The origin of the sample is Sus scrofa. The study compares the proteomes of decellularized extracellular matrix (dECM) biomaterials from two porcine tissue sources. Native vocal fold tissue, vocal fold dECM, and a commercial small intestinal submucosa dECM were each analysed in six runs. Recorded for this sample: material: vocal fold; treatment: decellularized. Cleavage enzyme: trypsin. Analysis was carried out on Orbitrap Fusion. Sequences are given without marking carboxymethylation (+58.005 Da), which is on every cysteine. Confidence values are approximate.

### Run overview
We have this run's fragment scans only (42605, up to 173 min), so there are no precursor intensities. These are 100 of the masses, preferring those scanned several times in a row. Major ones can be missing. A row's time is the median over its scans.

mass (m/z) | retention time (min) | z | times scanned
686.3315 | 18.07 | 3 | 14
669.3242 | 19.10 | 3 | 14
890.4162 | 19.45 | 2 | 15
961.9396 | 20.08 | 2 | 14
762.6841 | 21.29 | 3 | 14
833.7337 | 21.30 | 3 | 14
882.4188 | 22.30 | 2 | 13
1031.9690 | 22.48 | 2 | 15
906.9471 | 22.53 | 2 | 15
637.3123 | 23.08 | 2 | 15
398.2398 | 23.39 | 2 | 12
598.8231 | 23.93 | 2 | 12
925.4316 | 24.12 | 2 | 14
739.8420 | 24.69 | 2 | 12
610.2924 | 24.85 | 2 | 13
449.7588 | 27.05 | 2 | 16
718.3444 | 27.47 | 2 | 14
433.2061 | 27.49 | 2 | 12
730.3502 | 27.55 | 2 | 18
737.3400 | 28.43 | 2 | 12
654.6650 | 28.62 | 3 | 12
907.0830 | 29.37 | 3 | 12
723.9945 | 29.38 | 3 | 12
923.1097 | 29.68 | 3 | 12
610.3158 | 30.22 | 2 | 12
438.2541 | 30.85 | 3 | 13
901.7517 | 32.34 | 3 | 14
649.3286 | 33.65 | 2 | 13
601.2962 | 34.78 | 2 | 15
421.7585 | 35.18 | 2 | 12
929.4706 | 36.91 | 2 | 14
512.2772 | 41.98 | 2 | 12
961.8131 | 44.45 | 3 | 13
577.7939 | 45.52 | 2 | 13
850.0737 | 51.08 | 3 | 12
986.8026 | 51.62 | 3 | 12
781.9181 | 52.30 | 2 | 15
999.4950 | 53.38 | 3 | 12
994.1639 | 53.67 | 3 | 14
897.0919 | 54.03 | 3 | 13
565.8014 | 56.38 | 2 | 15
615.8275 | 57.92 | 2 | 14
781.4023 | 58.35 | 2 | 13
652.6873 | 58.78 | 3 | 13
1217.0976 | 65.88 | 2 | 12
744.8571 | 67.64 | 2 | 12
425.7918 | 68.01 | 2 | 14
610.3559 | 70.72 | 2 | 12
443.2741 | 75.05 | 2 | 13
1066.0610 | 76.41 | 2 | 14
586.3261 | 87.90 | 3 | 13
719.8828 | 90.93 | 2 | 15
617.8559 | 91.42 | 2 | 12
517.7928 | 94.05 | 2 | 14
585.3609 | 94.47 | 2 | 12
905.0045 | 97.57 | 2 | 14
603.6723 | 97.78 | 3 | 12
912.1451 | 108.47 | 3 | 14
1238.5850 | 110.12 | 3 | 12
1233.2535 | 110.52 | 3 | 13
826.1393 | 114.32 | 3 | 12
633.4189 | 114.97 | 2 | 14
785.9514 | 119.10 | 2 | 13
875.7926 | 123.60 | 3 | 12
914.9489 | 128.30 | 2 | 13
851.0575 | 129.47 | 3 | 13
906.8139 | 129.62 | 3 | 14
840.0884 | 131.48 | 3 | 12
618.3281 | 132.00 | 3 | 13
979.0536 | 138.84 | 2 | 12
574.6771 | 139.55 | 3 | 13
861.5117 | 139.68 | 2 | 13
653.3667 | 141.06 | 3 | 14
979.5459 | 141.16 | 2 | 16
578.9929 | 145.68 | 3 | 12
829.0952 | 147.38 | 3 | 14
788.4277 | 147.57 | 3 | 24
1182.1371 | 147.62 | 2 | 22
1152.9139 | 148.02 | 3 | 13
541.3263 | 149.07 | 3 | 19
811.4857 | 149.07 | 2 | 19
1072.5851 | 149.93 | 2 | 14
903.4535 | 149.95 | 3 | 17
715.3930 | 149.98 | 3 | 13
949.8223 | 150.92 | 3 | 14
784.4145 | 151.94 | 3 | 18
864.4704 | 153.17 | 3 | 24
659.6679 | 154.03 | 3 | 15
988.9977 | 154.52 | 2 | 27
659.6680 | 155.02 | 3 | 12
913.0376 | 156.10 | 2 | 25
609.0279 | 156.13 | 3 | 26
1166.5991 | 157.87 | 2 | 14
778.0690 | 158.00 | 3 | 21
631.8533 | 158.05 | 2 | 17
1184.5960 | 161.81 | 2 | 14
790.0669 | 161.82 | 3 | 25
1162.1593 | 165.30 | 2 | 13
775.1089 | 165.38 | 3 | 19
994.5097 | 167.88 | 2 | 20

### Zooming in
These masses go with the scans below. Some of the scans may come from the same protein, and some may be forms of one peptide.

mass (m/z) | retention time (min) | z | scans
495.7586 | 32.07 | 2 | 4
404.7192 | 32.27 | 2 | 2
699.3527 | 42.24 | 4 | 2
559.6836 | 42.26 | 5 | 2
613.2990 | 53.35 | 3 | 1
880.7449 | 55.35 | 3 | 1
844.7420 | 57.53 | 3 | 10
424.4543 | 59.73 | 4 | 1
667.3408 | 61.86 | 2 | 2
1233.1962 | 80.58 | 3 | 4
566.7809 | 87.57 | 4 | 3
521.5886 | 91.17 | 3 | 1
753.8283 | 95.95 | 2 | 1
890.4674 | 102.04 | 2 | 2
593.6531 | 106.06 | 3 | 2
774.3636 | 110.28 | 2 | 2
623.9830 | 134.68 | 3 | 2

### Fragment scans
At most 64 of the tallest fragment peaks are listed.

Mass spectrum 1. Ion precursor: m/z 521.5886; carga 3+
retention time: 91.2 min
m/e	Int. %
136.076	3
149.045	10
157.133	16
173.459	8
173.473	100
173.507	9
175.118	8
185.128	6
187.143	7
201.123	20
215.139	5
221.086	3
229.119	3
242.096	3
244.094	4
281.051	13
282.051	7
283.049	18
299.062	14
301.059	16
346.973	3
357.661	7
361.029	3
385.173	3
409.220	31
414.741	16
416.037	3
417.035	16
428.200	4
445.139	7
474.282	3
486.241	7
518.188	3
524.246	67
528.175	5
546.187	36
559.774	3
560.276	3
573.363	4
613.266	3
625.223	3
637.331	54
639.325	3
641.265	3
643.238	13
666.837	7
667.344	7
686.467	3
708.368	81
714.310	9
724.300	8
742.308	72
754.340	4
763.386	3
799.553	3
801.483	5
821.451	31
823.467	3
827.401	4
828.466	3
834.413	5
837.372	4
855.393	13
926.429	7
Best candidate: TPADCPVIAIDSFR, 98%
From: Endoplasmic reticulum resident protein 44 (A0A8D1ZJX5)
Fragment assignments: 175.118 = y1, 409.220 = y3, 524.246 = y4, 637.331 = y5, 708.368 = y6, 821.451 = y7, 385.173 = b4, 546.187 = b5, 643.238 = b6, 742.308 = b7, 855.393 = b8, 926.429 = b9, 528.175 = b5-H2O, 625.223 = b6-H2O, 724.300 = b7-H2O, 518.188 = a5, 714.310 = a7, 827.401 = a8, 157.133 = int(IA-CO), 185.128 = int(IA), 201.123 = int(ID-CO), 229.119 = int(ID), 445.139 = int(PADC)

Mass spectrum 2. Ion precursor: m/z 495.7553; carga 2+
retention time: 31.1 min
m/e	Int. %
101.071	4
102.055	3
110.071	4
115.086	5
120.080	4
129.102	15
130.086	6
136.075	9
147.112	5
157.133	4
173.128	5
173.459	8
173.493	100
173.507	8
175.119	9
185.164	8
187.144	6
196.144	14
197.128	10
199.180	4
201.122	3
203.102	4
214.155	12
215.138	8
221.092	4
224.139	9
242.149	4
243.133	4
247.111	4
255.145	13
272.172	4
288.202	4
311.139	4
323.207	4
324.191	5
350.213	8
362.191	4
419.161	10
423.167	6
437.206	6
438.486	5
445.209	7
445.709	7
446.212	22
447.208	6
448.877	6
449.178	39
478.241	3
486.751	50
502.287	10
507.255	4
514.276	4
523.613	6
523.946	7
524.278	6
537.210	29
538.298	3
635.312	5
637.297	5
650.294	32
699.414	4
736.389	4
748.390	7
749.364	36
Best candidate: QIVLNCSR, 99%
From: HID1 protein (A0A8D0MUK9)
Fragment assignments: 175.119 = y1, 423.167 = y3, 537.210 = y4, 650.294 = y5, 749.364 = y6, 242.149 = b2, 224.139 = b2-H2O, 323.207 = b3-H2O, 324.191 = b3-NH3, 101.071 = a1, 214.155 = a2, 486.751 = precursor-H2O++

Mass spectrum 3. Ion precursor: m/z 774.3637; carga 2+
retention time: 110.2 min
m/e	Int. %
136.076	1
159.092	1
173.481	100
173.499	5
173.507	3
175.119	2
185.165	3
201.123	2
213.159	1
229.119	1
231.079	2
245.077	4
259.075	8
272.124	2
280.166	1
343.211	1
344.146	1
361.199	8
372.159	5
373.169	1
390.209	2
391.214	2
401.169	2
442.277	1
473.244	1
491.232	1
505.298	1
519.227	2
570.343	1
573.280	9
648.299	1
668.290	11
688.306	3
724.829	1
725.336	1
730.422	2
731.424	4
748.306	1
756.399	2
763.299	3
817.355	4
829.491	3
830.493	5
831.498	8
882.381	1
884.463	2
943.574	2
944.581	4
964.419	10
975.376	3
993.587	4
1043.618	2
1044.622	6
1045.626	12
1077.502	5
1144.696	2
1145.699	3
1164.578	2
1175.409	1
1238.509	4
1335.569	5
Best candidate: VLPCIFEDPDWR, 99%
From: HID1 protein (A0A8D0MUK9)
Fragment assignments: 175.119 = y1, 361.199 = y2, 573.280 = y4, 688.306 = y5, 817.355 = y6, 964.419 = y7, 1077.502 = y8, 1238.509 = y9, 1335.569 = y10, 668.290 = y10++, 724.829 = y11++, 213.159 = b2, 185.165 = a2, 372.159 = int(LPC), 519.227 = int(PCIF), 763.299 = int(PCIFED), 159.092 = W immonium, 725.336 = y11++ M+1

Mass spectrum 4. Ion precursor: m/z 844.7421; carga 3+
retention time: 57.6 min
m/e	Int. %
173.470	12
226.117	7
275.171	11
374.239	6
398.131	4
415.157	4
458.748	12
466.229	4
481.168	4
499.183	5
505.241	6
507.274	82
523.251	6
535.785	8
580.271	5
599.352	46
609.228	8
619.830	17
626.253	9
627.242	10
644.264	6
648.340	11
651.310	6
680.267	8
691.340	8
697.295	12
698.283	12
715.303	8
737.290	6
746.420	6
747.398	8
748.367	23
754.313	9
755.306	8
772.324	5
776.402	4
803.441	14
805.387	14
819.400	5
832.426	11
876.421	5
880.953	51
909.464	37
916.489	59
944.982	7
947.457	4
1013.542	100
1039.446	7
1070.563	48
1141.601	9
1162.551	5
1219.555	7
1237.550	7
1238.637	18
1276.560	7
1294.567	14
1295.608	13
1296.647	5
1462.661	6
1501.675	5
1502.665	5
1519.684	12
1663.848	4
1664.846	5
Best candidate: no peptide assigned

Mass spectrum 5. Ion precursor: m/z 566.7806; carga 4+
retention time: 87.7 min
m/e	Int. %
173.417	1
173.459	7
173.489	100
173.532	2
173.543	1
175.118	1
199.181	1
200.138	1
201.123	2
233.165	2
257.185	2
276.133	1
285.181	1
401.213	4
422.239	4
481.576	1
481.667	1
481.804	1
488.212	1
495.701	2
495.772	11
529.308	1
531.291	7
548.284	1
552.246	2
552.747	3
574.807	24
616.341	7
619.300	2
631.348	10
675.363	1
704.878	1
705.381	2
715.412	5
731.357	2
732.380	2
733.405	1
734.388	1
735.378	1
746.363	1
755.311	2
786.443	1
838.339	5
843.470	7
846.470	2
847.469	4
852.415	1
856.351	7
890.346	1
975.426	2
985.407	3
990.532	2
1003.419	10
Best candidate: ILHDDCTFLSAFGAVSKPER, 99%
From: Endoplasmic reticulum resident protein 44 (A0A8D1ZJX5)
Fragment assignments: 175.118 = y1, 401.213 = y3, 529.308 = y4, 616.341 = y5, 715.412 = y6, 786.443 = y7, 843.470 = y8, 422.239 = y8++, 990.532 = y9, 495.772 = y9++, 531.291 = y10++, 574.807 = y11++, 631.348 = y12++, 704.878 = y13++, 755.311 = b6, 856.351 = b7, 1003.419 = b8, 838.339 = b7-H2O, 985.407 = b8-H2O, 199.181 = a2, 975.426 = a8, 201.123 = int(LS), 276.133 = int(AFG), 705.381 = y13++ M+1

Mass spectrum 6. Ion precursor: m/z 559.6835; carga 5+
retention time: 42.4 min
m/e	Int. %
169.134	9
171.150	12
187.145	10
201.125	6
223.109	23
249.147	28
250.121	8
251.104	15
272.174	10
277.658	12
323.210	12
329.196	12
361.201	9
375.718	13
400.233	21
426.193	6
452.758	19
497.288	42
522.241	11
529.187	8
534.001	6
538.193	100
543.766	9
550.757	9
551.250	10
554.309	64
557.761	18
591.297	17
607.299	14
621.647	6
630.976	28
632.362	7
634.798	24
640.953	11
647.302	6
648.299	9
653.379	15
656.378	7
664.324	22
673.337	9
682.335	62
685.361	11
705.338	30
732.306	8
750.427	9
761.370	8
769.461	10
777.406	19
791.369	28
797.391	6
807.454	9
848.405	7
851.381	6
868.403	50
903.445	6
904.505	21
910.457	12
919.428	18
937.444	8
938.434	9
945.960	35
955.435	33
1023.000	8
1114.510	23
Best candidate: GHNGLQGLP[+15.9949]GLAGHHGDQGAPGPVGPAGPR, 40%
From: Collagen type I alpha 2 chain (COL1A2, A0A8W4FM91), if the peptide is right
Fragment assignments: 272.174 = y2, 329.196 = y3, 400.233 = y4, 497.288 = y5, 249.147 = y5++, 554.309 = y6, 277.658 = y6++, 653.379 = y7, 750.427 = y8, 375.718 = y8++, 807.454 = y9, 904.505 = y10, 452.758 = y10++, 673.337 = y22+++, 607.299 = b6, 664.324 = b7, 777.406 = b8, 945.960 = b20++, 630.976 = b20+++, 1023.000 = b22++, 682.335 = b22+++, 937.444 = b20-NH3++

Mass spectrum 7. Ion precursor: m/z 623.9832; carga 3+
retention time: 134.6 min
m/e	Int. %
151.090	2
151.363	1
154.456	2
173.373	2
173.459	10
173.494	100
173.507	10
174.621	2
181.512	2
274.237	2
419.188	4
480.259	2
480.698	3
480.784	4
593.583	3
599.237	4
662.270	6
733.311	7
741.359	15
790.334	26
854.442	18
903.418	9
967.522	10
Best candidate: HLDFLDILLGAQDEDR, 90%
From: Cytochrome P450 4B1 (A0A8D0SR92)
Fragment assignments: 419.188 = y3, 662.270 = y5, 733.311 = y6, 790.334 = y7, 903.418 = y8, 741.359 = b6, 854.442 = b7, 967.522 = b8

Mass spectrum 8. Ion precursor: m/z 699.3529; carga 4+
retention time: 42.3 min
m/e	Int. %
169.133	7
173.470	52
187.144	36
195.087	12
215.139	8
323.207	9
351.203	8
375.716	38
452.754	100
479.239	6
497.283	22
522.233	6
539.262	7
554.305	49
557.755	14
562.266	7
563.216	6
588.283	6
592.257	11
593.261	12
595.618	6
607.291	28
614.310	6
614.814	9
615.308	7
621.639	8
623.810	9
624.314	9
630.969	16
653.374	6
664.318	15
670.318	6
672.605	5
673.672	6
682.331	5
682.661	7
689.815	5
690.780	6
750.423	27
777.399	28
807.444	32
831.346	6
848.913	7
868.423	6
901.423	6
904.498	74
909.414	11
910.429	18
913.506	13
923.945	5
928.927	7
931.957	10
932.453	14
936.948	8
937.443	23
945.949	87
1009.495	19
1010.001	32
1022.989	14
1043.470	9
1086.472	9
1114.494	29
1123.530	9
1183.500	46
Best candidate: GHNGLQGLP[+15.9949]GLAGHHGDQGAPGPVGPAGPR, 40%
From: Collagen type I alpha 2 chain (COL1A2, A0A8W4FM91), if the peptide is right
Fragment assignments: 497.283 = y5, 554.305 = y6, 653.374 = y7, 750.423 = y8, 375.716 = y8++, 807.444 = y9, 904.498 = y10, 452.754 = y10++, 1009.495 = y22++, 195.087 = b2, 479.239 = b5, 607.291 = b6, 664.318 = b7, 777.399 = b8, 588.283 = b18+++, 910.429 = b19++, 945.949 = b20++, 630.969 = b20+++, 1022.989 = b22++, 682.331 = b22+++, 901.423 = b19-H2O++, 936.948 = b20-H2O++, 937.443 = b20-NH3++, 351.203 = int(PGPV), 682.661 = b22+++ M+1, 1010.001 = y22++ M+1

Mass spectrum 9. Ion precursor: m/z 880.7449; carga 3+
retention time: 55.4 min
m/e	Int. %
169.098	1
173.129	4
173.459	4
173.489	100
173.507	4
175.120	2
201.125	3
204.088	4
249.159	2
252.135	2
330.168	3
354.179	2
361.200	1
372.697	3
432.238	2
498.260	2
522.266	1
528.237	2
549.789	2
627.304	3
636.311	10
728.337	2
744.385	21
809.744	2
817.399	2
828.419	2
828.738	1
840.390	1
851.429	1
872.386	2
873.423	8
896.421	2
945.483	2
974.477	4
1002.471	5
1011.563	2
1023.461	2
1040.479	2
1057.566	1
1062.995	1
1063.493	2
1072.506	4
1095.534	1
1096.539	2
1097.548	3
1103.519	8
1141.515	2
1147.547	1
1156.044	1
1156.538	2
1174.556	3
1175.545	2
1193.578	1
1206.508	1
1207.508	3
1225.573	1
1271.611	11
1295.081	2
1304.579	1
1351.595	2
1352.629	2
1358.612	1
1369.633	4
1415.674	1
Best candidate: SLEPAPQQSSAEGSPATEEPSQAWR, 99%
From: HID1 protein (A0A8D0MUK9)
Fragment assignments: 175.120 = y1, 361.200 = y2, 432.238 = y3, 744.385 = y6, 372.697 = y6++, 873.423 = y7, 1002.471 = y8, 1103.519 = y9, 1174.556 = y10, 1271.611 = y11, 636.311 = y11++, 1415.674 = y13, 1023.461 = y19++, 1156.044 = y22++, 201.125 = b2, 330.168 = b3, 498.260 = b5, 851.429 = b8, 1096.539 = b11, 1225.573 = b12, 1369.633 = b14, 1156.538 = y10-H2O, 627.304 = y11-H2O++, 1062.995 = y20-H2O++, 1063.493 = y20-NH3++, 173.129 = a2, 354.179 = int(PQQ), 528.237 = int(PATEE), 1097.548 = b11 M+1

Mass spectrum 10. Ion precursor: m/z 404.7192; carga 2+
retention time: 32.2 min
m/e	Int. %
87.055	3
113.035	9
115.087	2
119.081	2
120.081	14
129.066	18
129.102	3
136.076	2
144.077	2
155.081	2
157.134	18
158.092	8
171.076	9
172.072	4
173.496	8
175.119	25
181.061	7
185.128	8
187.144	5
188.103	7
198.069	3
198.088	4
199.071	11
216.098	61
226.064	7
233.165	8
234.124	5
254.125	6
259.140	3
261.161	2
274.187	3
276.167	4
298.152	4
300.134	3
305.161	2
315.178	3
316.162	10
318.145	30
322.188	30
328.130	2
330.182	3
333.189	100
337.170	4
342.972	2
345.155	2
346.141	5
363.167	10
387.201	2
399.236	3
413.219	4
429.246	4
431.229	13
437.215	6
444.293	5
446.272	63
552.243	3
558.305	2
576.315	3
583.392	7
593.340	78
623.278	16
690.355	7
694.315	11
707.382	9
Best candidate: TNFLGTR, 99%
From: Carbonyl reductase (NADPH) (CBR1, A0A8D0RR89)
Fragment assignments: 175.119 = y1, 276.167 = y2, 333.189 = y3, 446.272 = y4, 593.340 = y5, 707.382 = y6, 216.098 = b2, 363.167 = b3, 158.092 = y1-NH3, 259.140 = y2-NH3, 315.178 = y3-H2O, 316.162 = y3-NH3, 429.246 = y4-NH3, 576.315 = y5-NH3, 690.355 = y6-NH3, 198.088 = b2-H2O, 199.071 = b2-NH3, 345.155 = b3-H2O, 346.141 = b3-NH3, 188.103 = a2, 233.165 = int(FL-CO), 261.161 = int(FL), 87.055 = N immonium, 120.081 = F immonium
Apparently also in the isolation window: LAADDFR (2+, m/z 404.20): 185.128 = b2, 322.188 = y2, 437.215 = y3, 552.243 = y4, 623.278 = y5, 694.315 = y6

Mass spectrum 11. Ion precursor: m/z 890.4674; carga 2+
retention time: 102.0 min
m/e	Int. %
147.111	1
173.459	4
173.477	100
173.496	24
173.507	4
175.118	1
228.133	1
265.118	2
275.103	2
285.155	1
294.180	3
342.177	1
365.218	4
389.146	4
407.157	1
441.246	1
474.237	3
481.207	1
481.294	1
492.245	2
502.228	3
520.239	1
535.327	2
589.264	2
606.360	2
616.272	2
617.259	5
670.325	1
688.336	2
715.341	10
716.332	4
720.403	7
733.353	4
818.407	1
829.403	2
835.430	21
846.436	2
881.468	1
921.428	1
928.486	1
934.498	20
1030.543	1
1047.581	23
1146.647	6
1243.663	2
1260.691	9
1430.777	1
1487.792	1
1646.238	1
Best candidate: EYGGLNVLVN[+0.9840]NAGIAFK, 95%
From: Carbonyl reductase (NADPH) (CBR1, A0A8D0RR89)
Fragment assignments: 147.111 = y1, 294.180 = y2, 365.218 = y3, 535.327 = y5, 606.360 = y6, 720.403 = y7, 835.430 = y8, 934.498 = y9, 1047.581 = y10, 1146.647 = y11, 1260.691 = y12, 407.157 = b4, 520.239 = b5, 733.353 = b7, 846.436 = b8, 818.407 = y8-NH3, 1243.663 = y12-NH3, 275.103 = b2-H2O, 389.146 = b4-H2O, 502.228 = b5-H2O, 616.272 = b6-H2O, 617.259 = b6-NH3, 715.341 = b7-H2O, 829.403 = b8-NH3, 265.118 = a2, 492.245 = a5, 881.468 = precursor-H2O++, 228.133 = int(LN), 285.155 = int(GLN), 342.177 = int(GGLN)

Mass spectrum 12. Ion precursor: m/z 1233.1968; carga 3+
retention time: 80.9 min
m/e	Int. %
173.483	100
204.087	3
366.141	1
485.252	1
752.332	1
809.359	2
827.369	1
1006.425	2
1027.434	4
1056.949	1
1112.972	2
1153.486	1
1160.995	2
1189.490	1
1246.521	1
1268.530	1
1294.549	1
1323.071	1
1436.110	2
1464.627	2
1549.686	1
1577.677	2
Best candidate: GSQGSQGPAGP[+15.9949]P[+15.9949]GPP[+15.9949]GP[+15.9949]PGP[+15.9949]PGPSGGGYDFGYEGDFYR, 10%; or GSQGSQGPAGP[+15.9949]P[+15.9949]GP[+15.9949]PGPP[+15.9949]GP[+15.9949]PGPSGGGYDFGYEGDFYR, 10%; or GSQGSQGPAGP[+15.9949]P[+15.9949]GP[+15.9949]PGP[+15.9949]PGPP[+15.9949]GPSGGGYDFGYEGDFYR, 10%
Localization is not certain.
From: Collagen type I alpha 2 chain (COL1A2, A0A8W4FM91), if the peptide is right
Fragment assignments (top candidate): 485.252 = y3, 1006.425 = y8, 1153.486 = y9, 1268.530 = y10, 1027.434 = y19++, 1160.995 = y22++, 1189.490 = y23++, 1294.549 = y25++, 1323.071 = y26++, 1436.110 = y28++, 1464.627 = y29++, 827.369 = b10, 752.332 = b9-H2O, 809.359 = b10-H2O

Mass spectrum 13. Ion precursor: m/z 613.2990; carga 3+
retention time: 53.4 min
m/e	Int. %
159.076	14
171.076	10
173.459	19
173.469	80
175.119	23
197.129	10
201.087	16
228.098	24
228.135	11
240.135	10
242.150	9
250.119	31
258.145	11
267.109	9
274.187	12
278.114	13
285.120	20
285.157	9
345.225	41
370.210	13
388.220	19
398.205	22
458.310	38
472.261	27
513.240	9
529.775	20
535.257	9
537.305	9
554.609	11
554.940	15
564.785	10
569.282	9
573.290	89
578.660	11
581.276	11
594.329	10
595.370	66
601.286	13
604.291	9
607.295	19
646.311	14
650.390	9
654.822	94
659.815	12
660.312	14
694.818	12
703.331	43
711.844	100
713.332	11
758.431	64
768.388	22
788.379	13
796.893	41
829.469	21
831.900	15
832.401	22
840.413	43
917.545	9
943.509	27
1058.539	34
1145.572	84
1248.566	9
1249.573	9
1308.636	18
Best candidate: GTSGLNYSDNAYHLAVR, 99%
From: Cytochrome P450 4B1 (A0A8D0SR92)
Fragment assignments: 175.119 = y1, 274.187 = y2, 345.225 = y3, 458.310 = y4, 595.370 = y5, 758.431 = y6, 829.469 = y7, 943.509 = y8, 472.261 = y8++, 1058.539 = y9, 529.775 = y9++, 1145.572 = y10, 573.290 = y10++, 1308.636 = y11, 654.822 = y11++, 711.844 = y12++, 768.388 = y13++, 796.893 = y14++, 840.413 = y15++, 159.076 = b2, 646.311 = y11-NH3++, 703.331 = y12-NH3++, 788.379 = y14-NH3++, 831.900 = y15-NH3++, 228.098 = b3-H2O, 285.120 = b4-H2O, 398.205 = b5-H2O, 607.295 = precursor-H2O+++, 228.135 = int(LN), 240.135 = int(SGL-H2O), 250.119 = int(NY-CO), 258.145 = int(SGL), 278.114 = int(NY), 285.157 = int(GLN), 832.401 = y15-NH3++ M+1

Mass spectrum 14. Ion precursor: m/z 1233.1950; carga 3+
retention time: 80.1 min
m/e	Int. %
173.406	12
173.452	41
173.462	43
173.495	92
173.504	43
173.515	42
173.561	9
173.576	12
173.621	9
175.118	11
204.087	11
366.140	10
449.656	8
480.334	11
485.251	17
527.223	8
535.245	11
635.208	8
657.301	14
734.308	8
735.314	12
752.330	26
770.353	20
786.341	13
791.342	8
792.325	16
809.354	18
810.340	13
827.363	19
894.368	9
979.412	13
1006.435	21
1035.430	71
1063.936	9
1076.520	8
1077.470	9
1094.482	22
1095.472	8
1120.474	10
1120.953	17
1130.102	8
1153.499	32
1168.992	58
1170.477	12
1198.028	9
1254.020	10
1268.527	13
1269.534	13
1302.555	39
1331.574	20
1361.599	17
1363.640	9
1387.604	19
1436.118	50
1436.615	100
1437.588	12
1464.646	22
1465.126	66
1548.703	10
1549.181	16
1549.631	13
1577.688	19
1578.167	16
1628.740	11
Best candidate: GSQGSQGPAGPP[+15.9949]GPP[+15.9949]GPP[+15.9949]GP[+15.9949]P[+15.9949]GPSGGGYDFGYEGDFYR, 20%; or GSQGSQGPAGPP[+15.9949]GPP[+15.9949]GPP[+15.9949]GPP[+15.9949]GP[+15.9949]SGGGYDFGYEGDFYR, 20%
Localization is not certain.
From: Collagen type I alpha 2 chain (COL1A2, A0A8W4FM91), if the peptide is right
Fragment assignments (top candidate): 175.118 = y1, 485.251 = y3, 657.301 = y5, 786.341 = y6, 1006.435 = y8, 1153.499 = y9, 1268.527 = y10, 1035.430 = y19++, 1063.936 = y20++, 1120.474 = y21++, 1168.992 = y22++, 1254.020 = y24++, 1302.555 = y25++, 1387.604 = y27++, 1436.118 = y28++, 1464.646 = y29++, 770.353 = b9, 827.363 = b10, 1094.482 = b13, 1361.599 = b16, 1628.740 = b19, 527.223 = b6-H2O, 752.330 = b9-H2O, 809.354 = b10-H2O, 810.340 = b10-NH3, 1077.470 = b13-NH3, 1269.534 = y10 M+1, 1436.615 = y28++ M+1

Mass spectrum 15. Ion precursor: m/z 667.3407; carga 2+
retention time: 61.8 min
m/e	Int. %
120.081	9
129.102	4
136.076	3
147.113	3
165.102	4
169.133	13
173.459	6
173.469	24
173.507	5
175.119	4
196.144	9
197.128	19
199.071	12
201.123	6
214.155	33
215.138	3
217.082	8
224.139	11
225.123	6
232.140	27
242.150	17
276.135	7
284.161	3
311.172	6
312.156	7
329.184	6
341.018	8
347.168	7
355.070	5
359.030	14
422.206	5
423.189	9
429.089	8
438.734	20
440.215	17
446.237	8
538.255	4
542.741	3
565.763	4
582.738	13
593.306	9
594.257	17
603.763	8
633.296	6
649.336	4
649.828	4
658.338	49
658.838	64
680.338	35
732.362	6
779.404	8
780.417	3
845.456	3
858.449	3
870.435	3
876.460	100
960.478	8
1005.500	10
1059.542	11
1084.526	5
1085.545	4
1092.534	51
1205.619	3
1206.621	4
Best candidate: QLSEPVSFVDGR, 99%
From: Cytochrome P450 4B1 (A0A8D0SR92)
Fragment assignments: 175.119 = y1, 232.140 = y2, 347.168 = y3, 446.237 = y4, 593.306 = y5, 680.338 = y6, 779.404 = y7, 876.460 = y8, 438.734 = y8++, 1005.500 = y9, 1092.534 = y10, 1205.619 = y11, 242.150 = b2, 329.184 = b3, 858.449 = y8-H2O, 224.139 = b2-H2O, 225.123 = b2-NH3, 311.172 = b3-H2O, 312.156 = b3-NH3, 440.215 = b4-H2O, 538.255 = b5-NH3, 870.435 = b8-H2O, 1084.526 = b10-H2O, 214.155 = a2, 658.338 = precursor-H2O++, 169.133 = int(PV-CO), 197.128 = int(PV), 199.071 = int(SE-H2O), 201.123 = int(LS), 217.082 = int(SE), 284.161 = int(PVS), 120.081 = F immonium, 658.838 = precursor-H2O++ M+1, 1206.621 = y11 M+1

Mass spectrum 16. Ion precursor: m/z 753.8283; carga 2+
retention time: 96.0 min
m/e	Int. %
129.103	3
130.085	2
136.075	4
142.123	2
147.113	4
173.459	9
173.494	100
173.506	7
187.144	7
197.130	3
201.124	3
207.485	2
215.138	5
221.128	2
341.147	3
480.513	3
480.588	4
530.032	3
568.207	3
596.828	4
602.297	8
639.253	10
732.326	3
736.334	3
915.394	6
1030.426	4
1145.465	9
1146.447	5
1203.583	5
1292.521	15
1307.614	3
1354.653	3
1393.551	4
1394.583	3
Best candidate: ITFDDYIACCVK, 99%
From: EF-hand domain-containing protein (A0A8D0Q9E6)
Fragment assignments: 147.113 = y1, 568.207 = y4, 639.253 = y5, 915.394 = y7, 1030.426 = y8, 1145.465 = y9, 1292.521 = y10, 1393.551 = y11, 215.138 = b2, 129.103 = y1-H2O, 130.085 = y1-NH3, 197.130 = b2-H2O, 187.144 = a2, 136.075 = Y immonium

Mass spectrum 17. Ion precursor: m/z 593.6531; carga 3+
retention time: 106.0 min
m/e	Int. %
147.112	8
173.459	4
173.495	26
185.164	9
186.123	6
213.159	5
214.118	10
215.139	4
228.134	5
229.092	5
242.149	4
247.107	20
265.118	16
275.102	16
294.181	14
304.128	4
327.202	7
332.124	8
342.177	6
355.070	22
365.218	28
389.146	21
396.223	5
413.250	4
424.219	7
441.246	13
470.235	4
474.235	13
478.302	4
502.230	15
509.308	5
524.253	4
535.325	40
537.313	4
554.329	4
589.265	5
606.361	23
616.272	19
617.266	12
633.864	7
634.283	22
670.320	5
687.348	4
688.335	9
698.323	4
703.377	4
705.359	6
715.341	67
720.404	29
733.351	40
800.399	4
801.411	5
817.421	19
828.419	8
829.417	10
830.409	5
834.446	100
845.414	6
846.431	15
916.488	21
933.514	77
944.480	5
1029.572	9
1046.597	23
Compared with scan 11, the neutral mass is about 0.98 Da lighter. Shared peaks include that scan's b7, b8, y1, y2, y3, y5, y6 and y7. Moved by the same mass: that scan's y8 to 834.446, y9 to 933.514, y10 to 1046.597.
Best candidate: EYGGLNVLVNNAGIAFK, 99%
From: Carbonyl reductase (NADPH) (CBR1, A0A8D0RR89)
Fragment assignments: 147.112 = y1, 294.181 = y2, 365.218 = y3, 478.302 = y4, 535.325 = y5, 606.361 = y6, 720.404 = y7, 834.446 = y8, 933.514 = y9, 1046.597 = y10, 634.283 = b6, 733.351 = b7, 846.431 = b8, 703.377 = y7-NH3, 817.421 = y8-NH3, 916.488 = y9-NH3, 1029.572 = y10-NH3, 275.102 = b2-H2O, 332.124 = b3-H2O, 389.146 = b4-H2O, 502.230 = b5-H2O, 616.272 = b6-H2O, 715.341 = b7-H2O, 828.419 = b8-H2O, 265.118 = a2, 705.359 = a7, 185.164 = int(VL-CO), 186.123 = int(NV-CO), 213.159 = int(VL), 214.118 = int(NV), 228.134 = int(LN), 229.092 = int(NN), 242.149 = int(AGI), 327.202 = int(LNV), 342.177 = int(GGLN), 441.246 = int(LVNN)

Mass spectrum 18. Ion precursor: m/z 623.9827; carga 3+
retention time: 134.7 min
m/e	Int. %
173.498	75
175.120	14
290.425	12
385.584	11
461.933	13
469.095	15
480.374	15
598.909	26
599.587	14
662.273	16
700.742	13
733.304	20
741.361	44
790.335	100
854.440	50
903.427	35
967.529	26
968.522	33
Same precursor as scan 7 and at about the same time. Shared peaks include scan 7's b6, b7, b8, y5, y6, y7 and y8.
Best candidate: HLDFLDILLGAQDEDR, 90%
From: Cytochrome P450 4B1 (A0A8D0SR92)
Fragment assignments: 175.120 = y1, 662.273 = y5, 733.304 = y6, 790.335 = y7, 903.427 = y8, 741.361 = b6, 854.440 = b7, 967.529 = b8

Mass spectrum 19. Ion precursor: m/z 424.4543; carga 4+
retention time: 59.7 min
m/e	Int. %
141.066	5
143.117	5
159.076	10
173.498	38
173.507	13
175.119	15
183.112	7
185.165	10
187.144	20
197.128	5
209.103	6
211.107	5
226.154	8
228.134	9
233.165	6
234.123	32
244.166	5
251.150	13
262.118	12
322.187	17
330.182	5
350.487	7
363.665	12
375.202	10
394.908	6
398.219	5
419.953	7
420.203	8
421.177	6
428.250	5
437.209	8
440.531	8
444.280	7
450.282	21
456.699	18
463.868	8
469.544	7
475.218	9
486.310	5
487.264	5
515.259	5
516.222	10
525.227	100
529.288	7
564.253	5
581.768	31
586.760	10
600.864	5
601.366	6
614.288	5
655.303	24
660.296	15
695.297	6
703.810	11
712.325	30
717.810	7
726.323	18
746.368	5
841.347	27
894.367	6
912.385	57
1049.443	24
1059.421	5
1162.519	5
Best candidate: GTINFLHADCDKFR, 99%
From: Endoplasmic reticulum resident protein 44 (A0A8D1ZJX5)
Fragment assignments: 175.119 = y1, 322.187 = y2, 450.282 = y3, 726.323 = y5, 363.665 = y5++, 841.347 = y6, 421.177 = y6++, 912.385 = y7, 456.699 = y7++, 1049.443 = y8, 525.227 = y8++, 350.487 = y8+++, 1162.519 = y9, 581.768 = y9++, 655.303 = y10++, 712.325 = y11++, 475.218 = y11+++, 159.076 = b2, 516.222 = y8-H2O++, 703.810 = y11-NH3++, 141.066 = b2-H2O, 515.259 = b5-H2O, 244.166 = a3, 419.953 = precursor-H2O++++, 209.103 = int(HA), 228.134 = int(IN), 234.123 = int(NF-CO), 251.150 = int(LH), 262.118 = int(NF), 375.202 = int(INF), 398.219 = int(FLH), 420.203 = precursor-H2O++++ M+1

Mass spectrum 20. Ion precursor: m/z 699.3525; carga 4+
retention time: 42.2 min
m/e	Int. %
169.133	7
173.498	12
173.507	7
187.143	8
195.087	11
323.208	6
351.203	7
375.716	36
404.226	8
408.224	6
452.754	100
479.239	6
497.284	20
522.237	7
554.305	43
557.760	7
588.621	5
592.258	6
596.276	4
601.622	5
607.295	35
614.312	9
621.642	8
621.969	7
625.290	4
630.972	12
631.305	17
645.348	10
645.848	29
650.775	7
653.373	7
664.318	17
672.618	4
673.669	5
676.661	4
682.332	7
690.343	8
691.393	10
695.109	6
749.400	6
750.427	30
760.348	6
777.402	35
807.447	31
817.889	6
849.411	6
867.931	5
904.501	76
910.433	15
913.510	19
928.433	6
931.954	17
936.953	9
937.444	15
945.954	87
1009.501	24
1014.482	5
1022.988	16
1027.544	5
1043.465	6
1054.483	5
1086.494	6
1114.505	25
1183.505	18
Best candidate: GHNGLQGLP[+15.9949]GLAGHHGDQGAPGPVGPAGPR, 35%
From: Collagen type I alpha 2 chain (COL1A2, A0A8W4FM91), if the peptide is right
Fragment assignments: 497.284 = y5, 554.305 = y6, 653.373 = y7, 750.427 = y8, 375.716 = y8++, 807.447 = y9, 404.226 = y9++, 904.501 = y10, 452.754 = y10++, 867.931 = y19++, 1009.501 = y22++, 195.087 = b2, 479.239 = b5, 607.295 = b6, 664.318 = b7, 777.402 = b8, 817.889 = b17++, 910.433 = b19++, 945.954 = b20++, 630.972 = b20+++, 1022.988 = b22++, 682.332 = b22+++, 936.953 = b20-H2O++, 937.444 = b20-NH3++, 1014.482 = b22-NH3++, 351.203 = int(PGPV), 408.224 = int(PGPVG), 631.305 = b20+++ M+1

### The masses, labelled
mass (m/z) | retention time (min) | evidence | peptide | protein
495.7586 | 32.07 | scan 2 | QIVLNCSR | HID1 protein (A0A8D0MUK9)
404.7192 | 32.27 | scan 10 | TNFLGTR | CBR1
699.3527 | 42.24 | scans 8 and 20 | GHNGLQGLP[+15.9949]GLAGHHGDQGAPGPVGPAGPR (only a guess) | COL1A2, if the peptide is right
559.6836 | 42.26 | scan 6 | GHNGLQGLP[+15.9949]GLAGHHGDQGAPGPVGPAGPR (only a guess) | COL1A2, if the peptide is right
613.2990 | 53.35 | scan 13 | GTSGLNYSDNAYHLAVR | Cytochrome P450 4B1 (A0A8D0SR92)
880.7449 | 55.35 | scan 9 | SLEPAPQQSSAEGSPATEEPSQAWR | HID1 protein (A0A8D0MUK9)
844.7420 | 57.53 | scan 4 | unknown | -
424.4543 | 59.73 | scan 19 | GTINFLHADCDKFR | Endoplasmic reticulum resident protein 44 (A0A8D1ZJX5)
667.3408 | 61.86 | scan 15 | QLSEPVSFVDGR | Cytochrome P450 4B1 (A0A8D0SR92)
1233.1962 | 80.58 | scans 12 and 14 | GSQGSQGPAGPP[+15.9949]GPP[+15.9949]GPP[+15.9949]GP[+15.9949]P[+15.9949]GPSGGGYDFGYEGDFYR (only a guess) | COL1A2, if the peptide is right
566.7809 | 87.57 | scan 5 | ILHDDCTFLSAFGAVSKPER | Endoplasmic reticulum resident protein 44 (A0A8D1ZJX5)
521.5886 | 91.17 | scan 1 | TPADCPVIAIDSFR | Endoplasmic reticulum resident protein 44 (A0A8D1ZJX5)
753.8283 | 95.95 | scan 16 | ITFDDYIACCVK | EF-hand domain-containing protein (A0A8D0Q9E6)
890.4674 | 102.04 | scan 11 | EYGGLNVLVN[+0.9840]NAGIAFK | CBR1
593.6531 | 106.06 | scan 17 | EYGGLNVLVNNAGIAFK | CBR1
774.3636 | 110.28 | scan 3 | VLPCIFEDPDWR | HID1 protein (A0A8D0MUK9)
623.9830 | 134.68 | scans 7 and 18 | HLDFLDILLGAQDEDR | Cytochrome P450 4B1 (A0A8D0SR92)

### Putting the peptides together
- Scans 1, 5 and 19: 3 peptides of Endoplasmic reticulum resident protein 44 (A0A8D1ZJX5). These scans cover residues 162-181, 270-283 and 292-305 of its 384 residues.
- Scans 2, 3 and 9: 3 peptides of HID1 protein (A0A8D0MUK9). These scans cover residues 70-77, 82-93 and 615-639 of its 763 residues.
- Scans 7, 13, 15 and 18: 3 peptides of Cytochrome P450 4B1 (A0A8D0SR92). These scans cover residues 117-133, 199-214 and 303-314 of its 428 residues.
- Scans 10, 11 and 17: 2 peptides of Carbonyl reductase (NADPH) (CBR1, A0A8D0RR89). These scans cover residues 80-96 and 113-119 of its 289 residues.